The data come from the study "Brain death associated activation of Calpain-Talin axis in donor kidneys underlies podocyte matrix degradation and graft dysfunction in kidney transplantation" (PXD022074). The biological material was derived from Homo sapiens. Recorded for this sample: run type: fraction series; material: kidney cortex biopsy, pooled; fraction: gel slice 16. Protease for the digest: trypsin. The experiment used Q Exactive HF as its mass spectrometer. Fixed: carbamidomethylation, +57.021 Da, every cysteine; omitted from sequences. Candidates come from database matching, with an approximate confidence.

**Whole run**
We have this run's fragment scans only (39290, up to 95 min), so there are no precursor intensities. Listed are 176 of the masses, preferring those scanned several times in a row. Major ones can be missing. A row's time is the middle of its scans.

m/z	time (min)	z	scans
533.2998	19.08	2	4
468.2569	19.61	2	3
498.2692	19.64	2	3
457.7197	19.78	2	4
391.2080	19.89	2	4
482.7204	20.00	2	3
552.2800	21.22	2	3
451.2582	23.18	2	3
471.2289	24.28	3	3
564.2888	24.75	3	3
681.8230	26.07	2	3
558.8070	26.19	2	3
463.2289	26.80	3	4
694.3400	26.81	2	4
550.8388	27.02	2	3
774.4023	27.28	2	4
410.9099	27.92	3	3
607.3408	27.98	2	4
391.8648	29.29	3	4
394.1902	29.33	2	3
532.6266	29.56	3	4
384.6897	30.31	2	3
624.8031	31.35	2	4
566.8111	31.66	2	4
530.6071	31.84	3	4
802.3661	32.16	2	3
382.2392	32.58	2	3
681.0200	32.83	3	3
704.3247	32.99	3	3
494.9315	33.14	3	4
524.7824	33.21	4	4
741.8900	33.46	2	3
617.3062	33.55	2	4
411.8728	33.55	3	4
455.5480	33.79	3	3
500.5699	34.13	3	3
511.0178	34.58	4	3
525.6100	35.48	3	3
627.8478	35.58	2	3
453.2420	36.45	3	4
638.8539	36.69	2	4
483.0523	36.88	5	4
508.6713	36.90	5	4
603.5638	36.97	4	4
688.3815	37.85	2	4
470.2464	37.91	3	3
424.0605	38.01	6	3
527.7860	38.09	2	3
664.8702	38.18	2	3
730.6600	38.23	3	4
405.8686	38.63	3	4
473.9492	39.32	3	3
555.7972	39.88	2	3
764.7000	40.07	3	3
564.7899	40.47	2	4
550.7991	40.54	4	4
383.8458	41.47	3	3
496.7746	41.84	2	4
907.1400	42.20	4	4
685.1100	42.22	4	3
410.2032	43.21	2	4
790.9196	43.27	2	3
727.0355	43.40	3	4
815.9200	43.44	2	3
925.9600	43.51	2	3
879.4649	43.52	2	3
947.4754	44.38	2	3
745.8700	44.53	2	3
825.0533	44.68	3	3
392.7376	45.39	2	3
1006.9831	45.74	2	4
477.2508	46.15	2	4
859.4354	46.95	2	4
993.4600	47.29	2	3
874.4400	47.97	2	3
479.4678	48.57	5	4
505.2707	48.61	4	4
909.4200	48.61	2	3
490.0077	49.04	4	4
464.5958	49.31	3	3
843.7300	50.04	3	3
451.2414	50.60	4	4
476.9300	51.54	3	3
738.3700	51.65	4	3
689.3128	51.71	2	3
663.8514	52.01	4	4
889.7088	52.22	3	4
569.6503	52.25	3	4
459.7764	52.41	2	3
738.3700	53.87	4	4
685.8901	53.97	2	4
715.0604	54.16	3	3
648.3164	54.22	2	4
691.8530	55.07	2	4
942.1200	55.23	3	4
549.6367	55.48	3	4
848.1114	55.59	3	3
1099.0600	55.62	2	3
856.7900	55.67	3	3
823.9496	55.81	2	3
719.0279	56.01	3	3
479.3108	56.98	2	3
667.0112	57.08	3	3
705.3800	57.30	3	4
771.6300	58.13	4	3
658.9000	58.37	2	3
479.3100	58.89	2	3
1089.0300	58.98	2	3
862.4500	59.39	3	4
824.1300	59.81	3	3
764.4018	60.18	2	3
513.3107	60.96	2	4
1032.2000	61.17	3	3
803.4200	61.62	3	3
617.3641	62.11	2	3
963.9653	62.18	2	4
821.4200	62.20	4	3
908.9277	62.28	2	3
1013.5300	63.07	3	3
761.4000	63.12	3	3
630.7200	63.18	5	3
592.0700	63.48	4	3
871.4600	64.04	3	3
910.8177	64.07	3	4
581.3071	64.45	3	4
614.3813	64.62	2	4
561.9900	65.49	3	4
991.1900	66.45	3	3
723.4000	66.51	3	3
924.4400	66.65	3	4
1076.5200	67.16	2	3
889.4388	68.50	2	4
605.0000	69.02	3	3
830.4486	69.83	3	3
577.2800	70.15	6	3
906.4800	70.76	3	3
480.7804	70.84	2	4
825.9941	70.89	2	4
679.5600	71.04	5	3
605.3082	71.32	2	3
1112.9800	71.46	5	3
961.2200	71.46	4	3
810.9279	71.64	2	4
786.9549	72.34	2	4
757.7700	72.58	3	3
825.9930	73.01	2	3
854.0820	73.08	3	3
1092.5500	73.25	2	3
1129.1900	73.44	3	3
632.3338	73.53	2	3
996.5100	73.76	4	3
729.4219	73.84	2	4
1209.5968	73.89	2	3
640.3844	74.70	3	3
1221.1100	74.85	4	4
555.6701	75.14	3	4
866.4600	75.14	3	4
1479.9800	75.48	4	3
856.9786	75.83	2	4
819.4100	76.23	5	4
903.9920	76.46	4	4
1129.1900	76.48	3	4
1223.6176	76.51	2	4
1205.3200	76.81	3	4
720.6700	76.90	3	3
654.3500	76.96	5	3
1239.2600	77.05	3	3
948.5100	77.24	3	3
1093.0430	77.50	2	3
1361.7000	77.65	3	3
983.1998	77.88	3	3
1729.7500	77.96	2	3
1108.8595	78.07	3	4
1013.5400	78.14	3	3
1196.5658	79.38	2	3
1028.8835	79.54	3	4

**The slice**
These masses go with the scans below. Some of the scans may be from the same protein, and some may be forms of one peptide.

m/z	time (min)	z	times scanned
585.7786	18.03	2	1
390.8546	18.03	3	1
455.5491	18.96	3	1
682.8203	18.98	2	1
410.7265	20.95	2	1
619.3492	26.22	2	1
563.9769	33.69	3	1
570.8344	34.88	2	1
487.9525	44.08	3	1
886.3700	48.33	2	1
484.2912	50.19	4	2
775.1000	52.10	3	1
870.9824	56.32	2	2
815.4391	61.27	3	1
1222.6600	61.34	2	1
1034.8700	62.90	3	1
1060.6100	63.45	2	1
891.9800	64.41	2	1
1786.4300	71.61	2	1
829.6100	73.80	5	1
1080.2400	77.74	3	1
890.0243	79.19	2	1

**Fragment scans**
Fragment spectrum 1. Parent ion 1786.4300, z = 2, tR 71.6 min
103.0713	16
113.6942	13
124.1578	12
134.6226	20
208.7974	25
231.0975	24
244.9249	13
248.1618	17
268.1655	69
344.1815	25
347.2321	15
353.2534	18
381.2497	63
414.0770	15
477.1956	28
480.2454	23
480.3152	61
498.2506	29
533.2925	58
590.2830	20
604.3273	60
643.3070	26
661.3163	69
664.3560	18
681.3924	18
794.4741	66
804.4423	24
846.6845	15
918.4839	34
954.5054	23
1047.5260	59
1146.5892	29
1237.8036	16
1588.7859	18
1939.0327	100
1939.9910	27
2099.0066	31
What it could be:
1) TELATYPGIIVSNICPGPVQSNIVENSLAGEVTK isolated at M+1 (prob. 80%)
2) TELATYPGIIVSN(+0.98)ICPGPVQSNIVENSLAGEVTK (prob. 5%)
3) other (prob. 15%)
From: Dehydrogenase/reductase SDR family member 7 (DHRS7, Q9Y394)
Fragment ions (best match):
248.1618	y2
347.2321	y3
533.2925	y5
604.3273	y6
804.4423	y8
918.4839	y9
1047.5260	y10
1146.5892	y11
1939.0327	y19
2099.0066	y20
231.0975	b2
344.1815	b3
498.2506	b5-18
661.3163	b6-18
268.1655	int(PGI)
381.2497	int(PGII)
480.3152	int(PGIIV)

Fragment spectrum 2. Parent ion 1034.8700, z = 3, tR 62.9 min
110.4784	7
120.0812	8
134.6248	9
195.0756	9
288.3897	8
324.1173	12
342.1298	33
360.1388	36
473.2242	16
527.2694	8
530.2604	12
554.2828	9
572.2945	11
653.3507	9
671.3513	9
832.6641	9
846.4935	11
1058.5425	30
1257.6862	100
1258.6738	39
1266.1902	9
What it could be:
1) ETELVVVDTPGIFDTEVPNAETSKEIIR isolated at M+1 (prob. 90%)
From: GTPase IMAP family member 4 (GIMAP4, Q9NUV9)
Fragment ions:
846.4935	y7
1257.6862	y11
1058.5425	y19(2+)
360.1388	b3
473.2242	b4
572.2945	b5
671.3513	b6
342.1298	b3-18
554.2828	b5-18
653.3507	b6-18
530.2604	int(PGIFD)
120.0812	imm F

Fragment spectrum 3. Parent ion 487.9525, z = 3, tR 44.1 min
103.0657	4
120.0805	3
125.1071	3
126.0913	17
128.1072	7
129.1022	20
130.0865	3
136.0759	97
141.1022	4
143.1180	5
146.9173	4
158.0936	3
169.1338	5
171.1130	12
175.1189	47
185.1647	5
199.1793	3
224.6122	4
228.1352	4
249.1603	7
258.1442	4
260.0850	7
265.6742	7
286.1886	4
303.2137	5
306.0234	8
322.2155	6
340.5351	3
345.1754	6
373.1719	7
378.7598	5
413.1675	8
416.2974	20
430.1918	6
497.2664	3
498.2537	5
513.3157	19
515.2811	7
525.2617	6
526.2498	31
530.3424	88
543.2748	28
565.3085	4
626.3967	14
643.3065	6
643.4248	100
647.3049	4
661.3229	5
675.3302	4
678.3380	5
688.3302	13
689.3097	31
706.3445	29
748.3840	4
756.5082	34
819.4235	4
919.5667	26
What it could be:
1) (+42.01)-KSDGIYIINLKR (prob. 90%)
From: Small ribosomal subunit protein uS2 (RPSA, P08865) (or a close relative)
Fragment ions:
175.1189	y1
303.2137	y2
416.2974	y3
530.3424	y4
265.6742	y4(2+)
643.4248	y5
322.2155	y5(2+)
756.5082	y6
378.7598	y6(2+)
919.5667	y7
171.1130	b1
258.1442	b2
373.1719	b3
430.1918	b4
543.2748	b5
706.3445	b6
819.4235	b7
158.0936	y1-17
286.1886	y2-17
513.3157	y4-17
626.3967	y5-17
413.1675	b4-17
525.2617	b5-18
526.2498	b5-17
688.3302	b6-18
689.3097	b6-17
143.1180	a1
345.1754	a3
515.2811	a5
228.1352	int(IN)
260.0850	int(SDG)
136.0759	imm Y

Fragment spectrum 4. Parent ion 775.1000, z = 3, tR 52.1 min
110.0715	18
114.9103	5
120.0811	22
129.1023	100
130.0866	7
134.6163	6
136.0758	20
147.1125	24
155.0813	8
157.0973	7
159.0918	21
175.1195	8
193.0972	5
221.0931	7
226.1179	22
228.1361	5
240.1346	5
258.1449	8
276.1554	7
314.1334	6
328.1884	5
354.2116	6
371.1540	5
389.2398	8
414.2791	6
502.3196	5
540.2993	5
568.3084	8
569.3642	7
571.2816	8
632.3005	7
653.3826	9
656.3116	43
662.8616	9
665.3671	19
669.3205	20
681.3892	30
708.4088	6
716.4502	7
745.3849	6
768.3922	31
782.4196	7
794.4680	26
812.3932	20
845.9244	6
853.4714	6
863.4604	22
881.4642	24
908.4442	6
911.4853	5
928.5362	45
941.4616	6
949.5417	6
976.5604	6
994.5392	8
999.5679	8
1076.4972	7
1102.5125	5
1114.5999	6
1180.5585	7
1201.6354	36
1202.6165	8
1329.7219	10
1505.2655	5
What it could be:
1) (+42.01)-GTPQKDVIIKSDAPDTLLLEK (prob. 99%)
From: Geranylgeranyl transferase type-2 subunit beta (RABGGTB, P53611)
Fragment ions:
147.1125	y1
276.1554	y2
389.2398	y3
502.3196	y4
716.4502	y6
928.5362	y8
999.5679	y9
1114.5999	y10
1201.6354	y11
1329.7219	y12
665.3671	y12(2+)
949.5417	y17(2+)
708.4088	y19(3+)
669.3205	b6
768.3922	b7
881.4642	b8
994.5392	b9
662.8616	b12(2+)
911.4853	b17(2+)
129.1023	y1-18
130.0866	y1-17
258.1449	y2-18
863.4604	b8-18
976.5604	b9-18
845.9244	b16-18(2+)
314.1334	int(PDT)
328.1884	int(DVI)
354.2116	int(PQK)
371.1540	int(SDAP)
540.2993	int(PDTLL)
568.3084	int(PQKDV)
653.3826	int(PDTLLL)
681.3892	int(PQKDVI)

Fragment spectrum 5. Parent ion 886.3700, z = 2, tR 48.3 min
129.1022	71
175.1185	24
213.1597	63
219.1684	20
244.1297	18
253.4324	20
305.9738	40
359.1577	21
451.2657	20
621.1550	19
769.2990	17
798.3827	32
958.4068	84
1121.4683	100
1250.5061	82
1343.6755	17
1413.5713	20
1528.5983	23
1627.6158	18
What it could be:
1) KDDYEYCMSEYLR (prob. 99%)
From: Geranylgeranyl transferase type-2 subunit beta (RABGGTB, P53611)
Fragment ions:
175.1185	y1
451.2657	y3
798.3827	y6
958.4068	y7
1121.4683	y8
1250.5061	y9
1413.5713	y10
1528.5983	y11
244.1297	b2
359.1577	b3

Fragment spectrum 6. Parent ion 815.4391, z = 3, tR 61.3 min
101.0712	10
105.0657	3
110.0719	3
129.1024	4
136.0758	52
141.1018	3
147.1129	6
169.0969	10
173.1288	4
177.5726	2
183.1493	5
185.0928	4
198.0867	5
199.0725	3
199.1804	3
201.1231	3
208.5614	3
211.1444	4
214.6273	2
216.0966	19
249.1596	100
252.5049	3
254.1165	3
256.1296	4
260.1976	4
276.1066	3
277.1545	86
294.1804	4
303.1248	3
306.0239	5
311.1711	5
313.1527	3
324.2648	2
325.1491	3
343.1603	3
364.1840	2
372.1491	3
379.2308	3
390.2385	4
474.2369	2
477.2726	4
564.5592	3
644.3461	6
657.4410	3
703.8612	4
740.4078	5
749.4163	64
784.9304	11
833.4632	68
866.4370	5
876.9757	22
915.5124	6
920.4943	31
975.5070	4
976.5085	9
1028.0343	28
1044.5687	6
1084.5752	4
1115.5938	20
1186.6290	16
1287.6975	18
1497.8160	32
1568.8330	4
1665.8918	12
What it could be:
1) YLLSQSSPAPLTAAEEELRQIK (prob. 99%)
From: Twinfilin-1 (TWF1, Q12792)
Fragment ions:
147.1129	y1
260.1976	y2
657.4410	y5
915.5124	y7
1044.5687	y8
1115.5938	y9
1186.6290	y10
1287.6975	y11
644.3461	y11(2+)
1497.8160	y13
749.4163	y13(2+)
1568.8330	y14
784.9304	y14(2+)
1665.8918	y15
833.4632	y15(2+)
876.9757	y16(2+)
920.4943	y17(2+)
1028.0343	y19(2+)
1084.5752	y20(2+)
277.1545	b2
390.2385	b3
477.2726	b4
129.1024	y1-18
740.4078	y13-18(2+)
975.5070	y18-18(2+)
249.1596	a2
141.1018	int(PA-28)
169.0969	int(PA)
173.1288	int(LS-28)
183.1493	int(PL-28)
185.0928	int(SP)
198.0867	int(SQ-18)
201.1231	int(LS)
211.1444	int(PL)
216.0966	int(SQ)
256.1296	int(SPA)
343.1603	int(SSPA)
379.2308	int(PAPL)
101.0712	imm Q
136.0758	imm Y

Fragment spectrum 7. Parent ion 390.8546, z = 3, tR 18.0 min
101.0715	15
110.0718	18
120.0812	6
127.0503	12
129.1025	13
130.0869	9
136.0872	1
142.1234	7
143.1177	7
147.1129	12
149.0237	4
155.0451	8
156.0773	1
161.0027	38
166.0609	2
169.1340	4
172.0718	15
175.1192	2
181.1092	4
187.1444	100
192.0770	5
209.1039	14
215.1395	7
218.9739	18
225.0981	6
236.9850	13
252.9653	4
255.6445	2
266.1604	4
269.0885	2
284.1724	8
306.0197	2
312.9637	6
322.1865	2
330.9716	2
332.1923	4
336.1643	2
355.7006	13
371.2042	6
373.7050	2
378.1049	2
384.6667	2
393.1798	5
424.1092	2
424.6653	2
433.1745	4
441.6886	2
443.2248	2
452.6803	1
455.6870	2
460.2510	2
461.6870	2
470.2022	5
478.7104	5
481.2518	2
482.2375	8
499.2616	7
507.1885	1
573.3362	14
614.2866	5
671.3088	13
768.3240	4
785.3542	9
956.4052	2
What it could be:
1) TIGNNGDQSHK (prob. 99%)
From: Dehydrogenase/reductase SDR family member 7 (DHRS7, Q9Y394)
Fragment ions:
147.1129	y1
284.1724	y2
371.2042	y3
499.2616	y4
614.2866	y5
671.3088	y6
336.1643	y6(2+)
785.3542	y7
393.1798	y7(2+)
956.4052	y9
478.7104	y9(2+)
215.1395	b2
129.1025	y1-18
130.0869	y1-17
266.1604	y2-18
481.2518	y4-18
768.3240	y7-17
384.6667	y7-17(2+)
441.6886	y8-17(2+)
470.2022	y9-17(2+)
482.2375	b5-18
187.1444	a2
172.0718	int(GN)
225.0981	int(SH)
101.0715	imm Q
110.0718	imm H

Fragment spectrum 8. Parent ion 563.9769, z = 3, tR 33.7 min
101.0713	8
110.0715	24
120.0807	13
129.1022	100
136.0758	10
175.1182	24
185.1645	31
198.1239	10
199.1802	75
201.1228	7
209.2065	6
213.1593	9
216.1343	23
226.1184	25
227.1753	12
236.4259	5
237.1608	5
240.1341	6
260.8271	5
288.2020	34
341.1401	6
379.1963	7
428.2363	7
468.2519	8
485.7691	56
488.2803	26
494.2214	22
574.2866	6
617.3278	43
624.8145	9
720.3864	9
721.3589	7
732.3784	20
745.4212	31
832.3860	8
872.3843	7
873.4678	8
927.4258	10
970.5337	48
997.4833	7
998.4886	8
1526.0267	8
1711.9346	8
What it could be:
1) LLSKYDPQKEAELR (prob. 99%)
From: Calponin-2 (CNN2, Q99439)
Fragment ions:
175.1182	y1
288.2020	y2
488.2803	y4
617.3278	y5
745.4212	y6
873.4678	y7
970.5337	y8
485.7691	y8(2+)
624.8145	y10(2+)
732.3784	y12(2+)
227.1753	b2
720.3864	b6
428.2363	y7-18(2+)
199.1802	a2
198.1239	int(PQ-28)
201.1228	int(LS)
216.1343	int(SK)
226.1184	int(PQ)
379.1963	int(SKY)
494.2214	int(SKYD)
101.0713	imm Q
136.0758	imm Y

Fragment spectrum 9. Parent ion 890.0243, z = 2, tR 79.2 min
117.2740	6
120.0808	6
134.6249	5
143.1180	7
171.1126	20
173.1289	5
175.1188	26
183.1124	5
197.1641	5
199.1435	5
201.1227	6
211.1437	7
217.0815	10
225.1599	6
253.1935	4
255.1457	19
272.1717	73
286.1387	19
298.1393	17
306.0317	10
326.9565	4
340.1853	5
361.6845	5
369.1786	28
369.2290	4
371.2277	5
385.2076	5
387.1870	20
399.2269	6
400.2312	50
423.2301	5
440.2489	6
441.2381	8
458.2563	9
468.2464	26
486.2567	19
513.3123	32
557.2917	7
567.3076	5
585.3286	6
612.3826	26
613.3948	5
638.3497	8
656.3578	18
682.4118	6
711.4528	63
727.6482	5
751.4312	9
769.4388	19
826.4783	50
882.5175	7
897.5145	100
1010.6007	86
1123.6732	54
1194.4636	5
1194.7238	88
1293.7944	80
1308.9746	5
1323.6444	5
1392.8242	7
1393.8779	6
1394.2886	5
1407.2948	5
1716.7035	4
What it could be:
1) GLDTVVALLADVVLQPR (prob. 99%)
From: Mitochondrial-processing peptidase subunit alpha (PMPCA, Q10713)
Fragment ions:
175.1188	y1
272.1717	y2
400.2312	y3
513.3123	y4
612.3826	y5
711.4528	y6
826.4783	y7
897.5145	y8
1010.6007	y9
1123.6732	y10
1194.7238	y11
1293.7944	y12
171.1126	b2
286.1387	b3
387.1870	b4
486.2567	b5
585.3286	b6
656.3578	b7
769.4388	b8
882.5175	b9
255.1457	y2-17
440.2489	y8-18(2+)
369.1786	b4-18
468.2464	b5-18
567.3076	b6-18
638.3497	b7-18
751.4312	b8-18
143.1180	a2
173.1289	int(TV-28)
183.1124	int(TV-18)
199.1435	int(VV)
201.1227	int(TV)
217.0815	int(DT)
371.2277	int(TVVA)
385.2076	int(ADVV)
399.2269	int(LADV)

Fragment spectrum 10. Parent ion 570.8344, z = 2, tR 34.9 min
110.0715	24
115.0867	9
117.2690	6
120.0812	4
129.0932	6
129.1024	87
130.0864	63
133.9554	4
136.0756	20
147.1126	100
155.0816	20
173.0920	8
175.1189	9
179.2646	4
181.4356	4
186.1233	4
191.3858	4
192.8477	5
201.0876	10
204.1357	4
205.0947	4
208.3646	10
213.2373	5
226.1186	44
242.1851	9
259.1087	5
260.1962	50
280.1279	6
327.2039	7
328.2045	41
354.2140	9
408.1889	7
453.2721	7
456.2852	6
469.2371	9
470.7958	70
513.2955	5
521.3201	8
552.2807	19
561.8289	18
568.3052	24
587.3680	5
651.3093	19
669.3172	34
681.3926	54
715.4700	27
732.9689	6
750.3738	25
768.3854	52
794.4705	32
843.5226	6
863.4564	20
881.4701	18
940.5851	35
Compared with scan 4, this peptide measures about 1182.62 Da lighter. Shared peaks include that scan's b6, b7, b8 and y1.
What it could be:
1) (+42.01)-GTPQKDVIIK (prob. 99%)
From: Geranylgeranyl transferase type-2 subunit beta (RABGGTB, P53611)
Fragment ions:
147.1126	y1
260.1962	y2
587.3680	y5
715.4700	y6
843.5226	y7
940.5851	y8
470.7958	y8(2+)
521.3201	y9(2+)
201.0876	b2
669.3172	b6
768.3854	b7
881.4701	b8
129.1024	y1-18
130.0864	y1-17
242.1851	y2-18
280.1279	b3-18
408.1889	b4-18
651.3093	b6-18
750.3738	b7-18
863.4564	b8-18
173.0920	a2
561.8289	precursor-18(2+)
226.1186	int(PQ)
354.2140	int(PQK)
469.2371	int(PQKD)
568.3052	int(PQKDV)
681.3926	int(PQKDVI)

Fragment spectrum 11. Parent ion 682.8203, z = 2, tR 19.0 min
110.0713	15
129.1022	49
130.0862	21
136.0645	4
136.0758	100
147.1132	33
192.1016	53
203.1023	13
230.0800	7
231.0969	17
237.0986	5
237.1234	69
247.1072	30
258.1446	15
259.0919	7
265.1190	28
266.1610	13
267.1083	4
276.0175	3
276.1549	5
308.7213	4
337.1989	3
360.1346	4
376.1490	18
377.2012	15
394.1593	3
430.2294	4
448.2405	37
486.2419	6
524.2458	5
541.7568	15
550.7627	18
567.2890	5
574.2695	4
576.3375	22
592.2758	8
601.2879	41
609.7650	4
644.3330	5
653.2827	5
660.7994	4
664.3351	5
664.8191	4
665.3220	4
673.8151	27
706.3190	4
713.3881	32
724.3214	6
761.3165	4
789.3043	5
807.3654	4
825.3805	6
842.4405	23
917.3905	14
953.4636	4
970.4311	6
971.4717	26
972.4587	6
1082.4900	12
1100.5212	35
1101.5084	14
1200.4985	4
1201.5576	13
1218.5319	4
What it could be:
1) YTEEEHKATEK (prob. 99%)
From: GTPase IMAP family member 4 (GIMAP4, Q9NUV9)
Fragment ions:
147.1132	y1
276.1549	y2
377.2012	y3
448.2405	y4
576.3375	y5
713.3881	y6
842.4405	y7
971.4717	y8
486.2419	y8(2+)
1100.5212	y9
550.7627	y9(2+)
1201.5576	y10
601.2879	y10(2+)
265.1190	b2
394.1593	b3
789.3043	b6
917.3905	b7
1218.5319	b10
609.7650	b10(2+)
129.1022	y1-18
130.0862	y1-17
258.1446	y2-18
430.2294	y4-18
953.4636	y8-18
1082.4900	y9-18
541.7568	y9-18(2+)
592.2758	y10-18(2+)
247.1072	b2-18
376.1490	b3-18
970.4311	b8-18
1200.4985	b10-18
237.1234	a2
673.8151	precursor-18(2+)
203.1023	int(TE-28)
231.0969	int(TE)
259.0919	int(EE)
266.1610	int(HK)
267.1083	int(EH)
337.1989	int(HKA)
524.2458	int(EEHK)
110.0713	imm H
136.0758	imm Y

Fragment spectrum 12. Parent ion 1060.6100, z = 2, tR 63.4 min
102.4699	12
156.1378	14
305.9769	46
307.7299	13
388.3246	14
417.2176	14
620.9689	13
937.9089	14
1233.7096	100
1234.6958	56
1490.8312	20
What it could be:
1) AIMTLVSGIPMGPPRLPLQK isolated at M+1 (prob. 60%)
2) other (prob. 40%)
From: N-acetylneuraminate lyase (NPL, Q9BXD5), if the peptide is right
Fragment ions:
1233.7096	y11
1490.8312	y14
417.2176	b4

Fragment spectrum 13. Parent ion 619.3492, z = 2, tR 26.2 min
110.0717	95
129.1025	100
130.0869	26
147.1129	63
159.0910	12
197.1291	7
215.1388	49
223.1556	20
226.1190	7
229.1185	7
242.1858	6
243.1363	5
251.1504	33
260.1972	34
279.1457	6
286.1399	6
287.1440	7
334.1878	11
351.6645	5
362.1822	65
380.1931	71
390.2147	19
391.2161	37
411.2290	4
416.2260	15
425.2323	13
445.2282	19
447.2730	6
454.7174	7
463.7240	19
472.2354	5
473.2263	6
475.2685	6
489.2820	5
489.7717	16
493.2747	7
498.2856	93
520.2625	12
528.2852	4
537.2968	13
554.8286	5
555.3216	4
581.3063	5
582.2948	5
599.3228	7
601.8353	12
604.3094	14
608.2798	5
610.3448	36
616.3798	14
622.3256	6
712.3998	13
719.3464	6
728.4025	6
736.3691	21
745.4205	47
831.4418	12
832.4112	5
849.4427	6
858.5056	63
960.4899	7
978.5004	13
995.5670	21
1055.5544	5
What it could be:
1) EIHLENNKLK (prob. 99%)
From: Asporin (ASPN, Q9BXN1)
Fragment ions:
147.1129	y1
260.1972	y2
616.3798	y5
745.4205	y6
858.5056	y7
995.5670	y8
498.2856	y8(2+)
554.8286	y9(2+)
243.1363	b2
380.1931	b3
493.2747	b4
622.3256	b5
736.3691	b6
978.5004	b8
129.1025	y1-18
130.0869	y1-17
242.1858	y2-18
489.2820	y8-18(2+)
489.7717	y8-17(2+)
362.1822	b3-18
475.2685	b4-18
604.3094	b5-18
960.4899	b8-18
537.2968	b9-18(2+)
215.1388	a2
610.3448	precursor-18(2+)
223.1556	int(IH-28)
251.1504	int(IH)
110.0717	imm H

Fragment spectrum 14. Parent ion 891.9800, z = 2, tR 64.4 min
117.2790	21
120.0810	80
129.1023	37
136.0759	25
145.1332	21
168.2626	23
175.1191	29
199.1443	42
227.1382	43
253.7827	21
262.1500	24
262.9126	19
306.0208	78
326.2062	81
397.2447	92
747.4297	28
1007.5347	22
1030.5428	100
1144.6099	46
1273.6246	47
What it could be:
1) (+42.01)-AIVAIENPADVSVISSR (prob. 85%)
2) other (prob. 15%)
From: Small ribosomal subunit protein uS2 (RPSA, P08865) (or a close relative)
Fragment ions:
175.1191	y1
262.1500	y2
747.4297	y7
1030.5428	y10
1144.6099	y11
1273.6246	y12
227.1382	b2
326.2062	b3
397.2447	b4
199.1443	a2

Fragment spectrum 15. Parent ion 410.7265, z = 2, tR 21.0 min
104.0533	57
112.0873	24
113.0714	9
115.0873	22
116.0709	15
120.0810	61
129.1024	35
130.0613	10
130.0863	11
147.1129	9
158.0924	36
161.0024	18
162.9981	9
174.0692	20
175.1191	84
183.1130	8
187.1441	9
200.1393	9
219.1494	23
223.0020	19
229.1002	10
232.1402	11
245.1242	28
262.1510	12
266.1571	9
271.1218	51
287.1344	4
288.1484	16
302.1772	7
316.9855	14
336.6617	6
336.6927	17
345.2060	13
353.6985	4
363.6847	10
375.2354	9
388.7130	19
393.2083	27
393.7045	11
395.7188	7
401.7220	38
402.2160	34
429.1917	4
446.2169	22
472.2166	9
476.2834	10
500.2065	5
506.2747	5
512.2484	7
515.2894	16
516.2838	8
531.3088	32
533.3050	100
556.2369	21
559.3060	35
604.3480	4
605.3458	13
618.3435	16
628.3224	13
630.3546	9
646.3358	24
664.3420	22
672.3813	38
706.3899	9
What it could be:
1) MRGTISR (prob. 99%)
From: Small ribosomal subunit protein uS2 (RPSA, P08865) (or a close relative)
Fragment ions:
175.1191	y1
262.1510	y2
375.2354	y3
476.2834	y4
533.3050	y5
345.2060	y6(2+)
288.1484	b2
446.2169	b4
559.3060	b5
646.3358	b6
158.0924	y1-17
245.1242	y2-17
515.2894	y5-18
672.3813	y6-17
336.6927	y6-17(2+)
271.1218	b2-17
429.1917	b4-17
628.3224	b6-18
531.3088	a5
618.3435	a6
401.7220	precursor-18(2+)
402.2160	precursor-17(2+)
104.0533	imm M
112.0873	imm R-17

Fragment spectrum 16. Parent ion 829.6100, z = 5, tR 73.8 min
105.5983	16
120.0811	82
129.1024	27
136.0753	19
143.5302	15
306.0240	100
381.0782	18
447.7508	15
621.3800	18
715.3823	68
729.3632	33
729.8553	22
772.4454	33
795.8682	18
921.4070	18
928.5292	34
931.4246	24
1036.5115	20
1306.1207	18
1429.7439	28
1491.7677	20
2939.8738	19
What it could be:
1) DTFKGMN(+0.98)ALHVLEMSANPLDNNGIEPGAFEGVTVFHIR isolated at M+2 (prob. 40%)
2) DTFKGMNALHVLEMSANPLDNNGIEPGAFEGVTVFHIR isolated at M+3 (prob. 10%)
3) DTFKGMNALHVLEMSAN(+0.98)PLDNNGIEPGAFEGVTVFHIR isolated at M+2 (prob. 5%)
4) other (prob. 45%)
From: Asporin (ASPN, Q9BXN1), if the peptide is right
Fragment ions (best match):
772.4454	y6
928.5292	y8
1429.7439	y13
715.3823	y13(2+)
1036.5115	y19(2+)
729.3632	b13(2+)
120.0811	imm F

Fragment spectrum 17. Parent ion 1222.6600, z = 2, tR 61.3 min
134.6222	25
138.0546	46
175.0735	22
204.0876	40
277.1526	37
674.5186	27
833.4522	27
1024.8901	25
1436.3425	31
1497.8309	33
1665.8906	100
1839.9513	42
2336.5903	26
The same neutral mass as scan 6, at another charge and at about the same time. The peaks in common include that scan's b2, y13, y15 and y15(2+).
What it could be:
1) YLLSQSSPAPLTAAEEELRQIK (prob. 60%)
2) other (prob. 40%)
From: Twinfilin-1 (TWF1, Q12792), if the peptide is right
Fragment ions:
1497.8309	y13
1665.8906	y15
833.4522	y15(2+)
1839.9513	y17
277.1526	b2

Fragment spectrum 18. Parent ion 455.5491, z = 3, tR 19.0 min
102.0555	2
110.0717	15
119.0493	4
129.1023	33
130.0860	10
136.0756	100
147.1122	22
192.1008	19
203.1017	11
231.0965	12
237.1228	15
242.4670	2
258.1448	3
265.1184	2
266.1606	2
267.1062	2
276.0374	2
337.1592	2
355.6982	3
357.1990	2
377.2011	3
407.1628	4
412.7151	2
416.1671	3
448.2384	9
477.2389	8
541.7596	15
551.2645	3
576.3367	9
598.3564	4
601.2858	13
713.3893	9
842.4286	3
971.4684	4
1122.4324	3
Same neutral mass as scan 11, in a different charge state and at about the same time. Shared peaks include scan 11's y1, y3, y4, y5, y6, y7, y8 and y10(2+).
What it could be:
1) YTEEEHKATEK (prob. 99%)
From: GTPase IMAP family member 4 (GIMAP4, Q9NUV9)
Fragment ions:
147.1122	y1
377.2011	y3
448.2384	y4
576.3367	y5
713.3893	y6
357.1990	y6(2+)
842.4286	y7
971.4684	y8
601.2858	y10(2+)
265.1184	b2
129.1023	y1-18
130.0860	y1-17
258.1448	y2-18
412.7151	y7-18(2+)
477.2389	y8-18(2+)
541.7596	y9-18(2+)
237.1228	a2
203.1017	int(TE-28)
231.0965	int(TE)
266.1606	int(HK)
267.1062	int(EH)
102.0555	imm E
110.0717	imm H
136.0756	imm Y

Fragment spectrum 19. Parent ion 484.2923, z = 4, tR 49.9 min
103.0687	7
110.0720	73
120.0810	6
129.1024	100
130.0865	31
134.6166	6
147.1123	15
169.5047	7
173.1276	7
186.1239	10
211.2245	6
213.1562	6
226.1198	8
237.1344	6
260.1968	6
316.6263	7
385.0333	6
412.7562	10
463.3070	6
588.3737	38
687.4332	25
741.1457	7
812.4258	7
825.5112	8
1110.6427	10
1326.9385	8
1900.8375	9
What it could be:
1) GKDKLDQVIIHVGALSLK (prob. 90%)
From: N-acetylneuraminate lyase (NPL, Q9BXD5)
Fragment ions:
147.1123	y1
260.1968	y2
588.3737	y6
687.4332	y7
412.7562	y8(2+)
186.1239	b2
1110.6427	b10
129.1024	y1-18
130.0865	y1-17
237.1344	int(HV)
110.0720	imm H

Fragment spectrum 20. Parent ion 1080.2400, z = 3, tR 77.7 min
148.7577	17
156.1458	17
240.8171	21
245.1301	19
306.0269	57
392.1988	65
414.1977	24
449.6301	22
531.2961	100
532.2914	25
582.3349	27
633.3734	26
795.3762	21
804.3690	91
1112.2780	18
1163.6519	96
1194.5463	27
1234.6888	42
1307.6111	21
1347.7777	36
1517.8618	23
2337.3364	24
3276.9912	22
What it could be:
1) ESQELAQHAAEIGADGIAVIAPFFLKPWTK isolated at M+1 (prob. 90%)
From: N-acetylneuraminate lyase (NPL, Q9BXD5)
Fragment ions:
531.2961	y4
1163.6519	y9
582.3349	y9(2+)
1234.6888	y10
1347.7777	y11
1517.8618	y13
1194.5463	b11
1307.6111	b12
804.3690	b16(2+)
795.3762	b16-18(2+)
392.1988	int(PFF)
633.3734	int(PFFLK)

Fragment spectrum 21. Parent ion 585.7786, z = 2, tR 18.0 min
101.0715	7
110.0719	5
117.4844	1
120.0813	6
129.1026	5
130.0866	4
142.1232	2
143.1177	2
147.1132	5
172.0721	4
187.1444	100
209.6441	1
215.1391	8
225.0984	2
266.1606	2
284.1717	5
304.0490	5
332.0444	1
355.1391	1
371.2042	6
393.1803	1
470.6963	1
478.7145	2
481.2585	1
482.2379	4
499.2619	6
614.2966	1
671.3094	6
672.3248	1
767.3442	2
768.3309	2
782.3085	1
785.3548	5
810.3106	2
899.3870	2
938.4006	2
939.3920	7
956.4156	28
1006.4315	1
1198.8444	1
Same neutral mass as scan 7, at another charge and at about the same time. The peaks in common include scan 7's y3, y4, y5, y6, y7, y7(2+), y9 and y9(2+).
What it could be:
1) TIGNNGDQSHK (prob. 99%)
From: Dehydrogenase/reductase SDR family member 7 (DHRS7, Q9Y394)
Fragment ions:
147.1132	y1
284.1717	y2
371.2042	y3
499.2619	y4
614.2966	y5
671.3094	y6
785.3548	y7
393.1803	y7(2+)
899.3870	y8
956.4156	y9
478.7145	y9(2+)
215.1391	b2
129.1026	y1-18
130.0866	y1-17
266.1606	y2-18
767.3442	y7-18
768.3309	y7-17
938.4006	y9-18
939.3920	y9-17
482.2379	b5-18
1006.4315	b10-18
187.1444	a2
172.0721	int(GN)
225.0984	int(SH)
101.0715	imm Q
110.0719	imm H

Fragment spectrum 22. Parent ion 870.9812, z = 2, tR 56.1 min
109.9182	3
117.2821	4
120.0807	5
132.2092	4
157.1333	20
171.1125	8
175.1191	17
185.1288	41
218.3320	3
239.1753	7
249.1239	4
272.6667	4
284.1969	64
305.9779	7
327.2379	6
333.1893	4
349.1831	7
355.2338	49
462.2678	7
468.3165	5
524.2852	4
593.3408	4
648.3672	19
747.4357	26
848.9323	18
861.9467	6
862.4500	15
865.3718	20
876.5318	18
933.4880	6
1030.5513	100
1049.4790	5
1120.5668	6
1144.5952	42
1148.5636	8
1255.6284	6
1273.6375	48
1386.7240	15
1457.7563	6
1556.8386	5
Against scan 14, the neutral mass is about 42.00 Da lighter. Shared peaks include that scan's y1, y7, y10, y11 and y12.
What it could be:
1) AIVAIENPADVSVISSR (prob. 99%)
From: Small ribosomal subunit protein uS2 (RPSA, P08865) (or a close relative)
Fragment ions:
175.1191	y1
349.1831	y3
462.2678	y4
648.3672	y6
747.4357	y7
1030.5513	y10
1144.5952	y11
1273.6375	y12
1386.7240	y13
1457.7563	y14
1556.8386	y15
185.1288	b2
284.1969	b3
355.2338	b4
468.3165	b5
1255.6284	y12-18
157.1333	a2
327.2379	a4
171.1125	int(VA)

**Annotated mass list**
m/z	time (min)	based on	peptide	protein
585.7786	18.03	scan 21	TIGNNGDQSHK	DHRS7
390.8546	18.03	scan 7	TIGNNGDQSHK	DHRS7
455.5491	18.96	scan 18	YTEEEHKATEK	GIMAP4
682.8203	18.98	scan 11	YTEEEHKATEK	GIMAP4
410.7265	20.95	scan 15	MRGTISR	RPSA (or a close relative)
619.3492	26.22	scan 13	EIHLENNKLK	ASPN
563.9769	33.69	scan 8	LLSKYDPQKEAELR	CNN2
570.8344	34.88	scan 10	(+42.01)-GTPQKDVIIK	RABGGTB
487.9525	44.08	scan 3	(+42.01)-KSDGIYIINLKR	RPSA (or a close relative)
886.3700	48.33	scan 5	KDDYEYCMSEYLR	RABGGTB
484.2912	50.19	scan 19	GKDKLDQVIIHVGALSLK	NPL
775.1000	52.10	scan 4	(+42.01)-GTPQKDVIIKSDAPDTLLLEK	RABGGTB
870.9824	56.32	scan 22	AIVAIENPADVSVISSR	RPSA (or a close relative)
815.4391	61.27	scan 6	YLLSQSSPAPLTAAEEELRQIK	TWF1
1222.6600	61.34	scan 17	YLLSQSSPAPLTAAEEELRQIK (uncertain)	TWF1, if the peptide is right
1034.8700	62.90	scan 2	ETELVVVDTPGIFDTEVPNAETSKEIIR isolated at M+1	GIMAP4
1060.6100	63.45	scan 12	AIMTLVSGIPMGPPRLPLQK isolated at M+1 (uncertain)	NPL, if the peptide is right
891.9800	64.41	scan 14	(+42.01)-AIVAIENPADVSVISSR	RPSA (or a close relative)
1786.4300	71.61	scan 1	TELATYPGIIVSNICPGPVQSNIVENSLAGEVTK isolated at M+1 (uncertain)	DHRS7
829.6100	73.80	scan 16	DTFKGMN(+0.98)ALHVLEMSANPLDNNGIEPGAFEGVTVFHIR isolated at M+2 (only a guess)	ASPN, if the peptide is right
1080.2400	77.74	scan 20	ESQELAQHAAEIGADGIAVIAPFFLKPWTK isolated at M+1	NPL
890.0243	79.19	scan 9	GLDTVVALLADVVLQPR	PMPCA

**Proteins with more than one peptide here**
- Scans 1, 7 and 21: 2 peptides of Dehydrogenase/reductase SDR family member 7 (DHRS7, Q9Y394). These scans cover residues 219-263 of its 339 residues.
- Scans 2, 11 and 18: 2 peptides of GTPase IMAP family member 4 (GIMAP4, Q9NUV9). These scans cover residues 78-105 and 126-136 of its 329 residues.
- Scans 3, 14, 15 and 22: 3 peptides of Small ribosomal subunit protein uS2 (RPSA, P08865). These scans cover residues 42-53, 64-80 and 185-191 of its 295 residues. Each could also come from a close relative.
- Scans 4, 5 and 10: 3 peptides of Geranylgeranyl transferase type-2 subunit beta (RABGGTB, P53611). These scans cover residues 2-22 and 34-46 of its 331 residues.
- Scans 19 and 20: 2 peptides of N-acetylneuraminate lyase (NPL, Q9BXD5). These scans cover residues 74-121 of its 320 residues. Scan 12 may belong here too.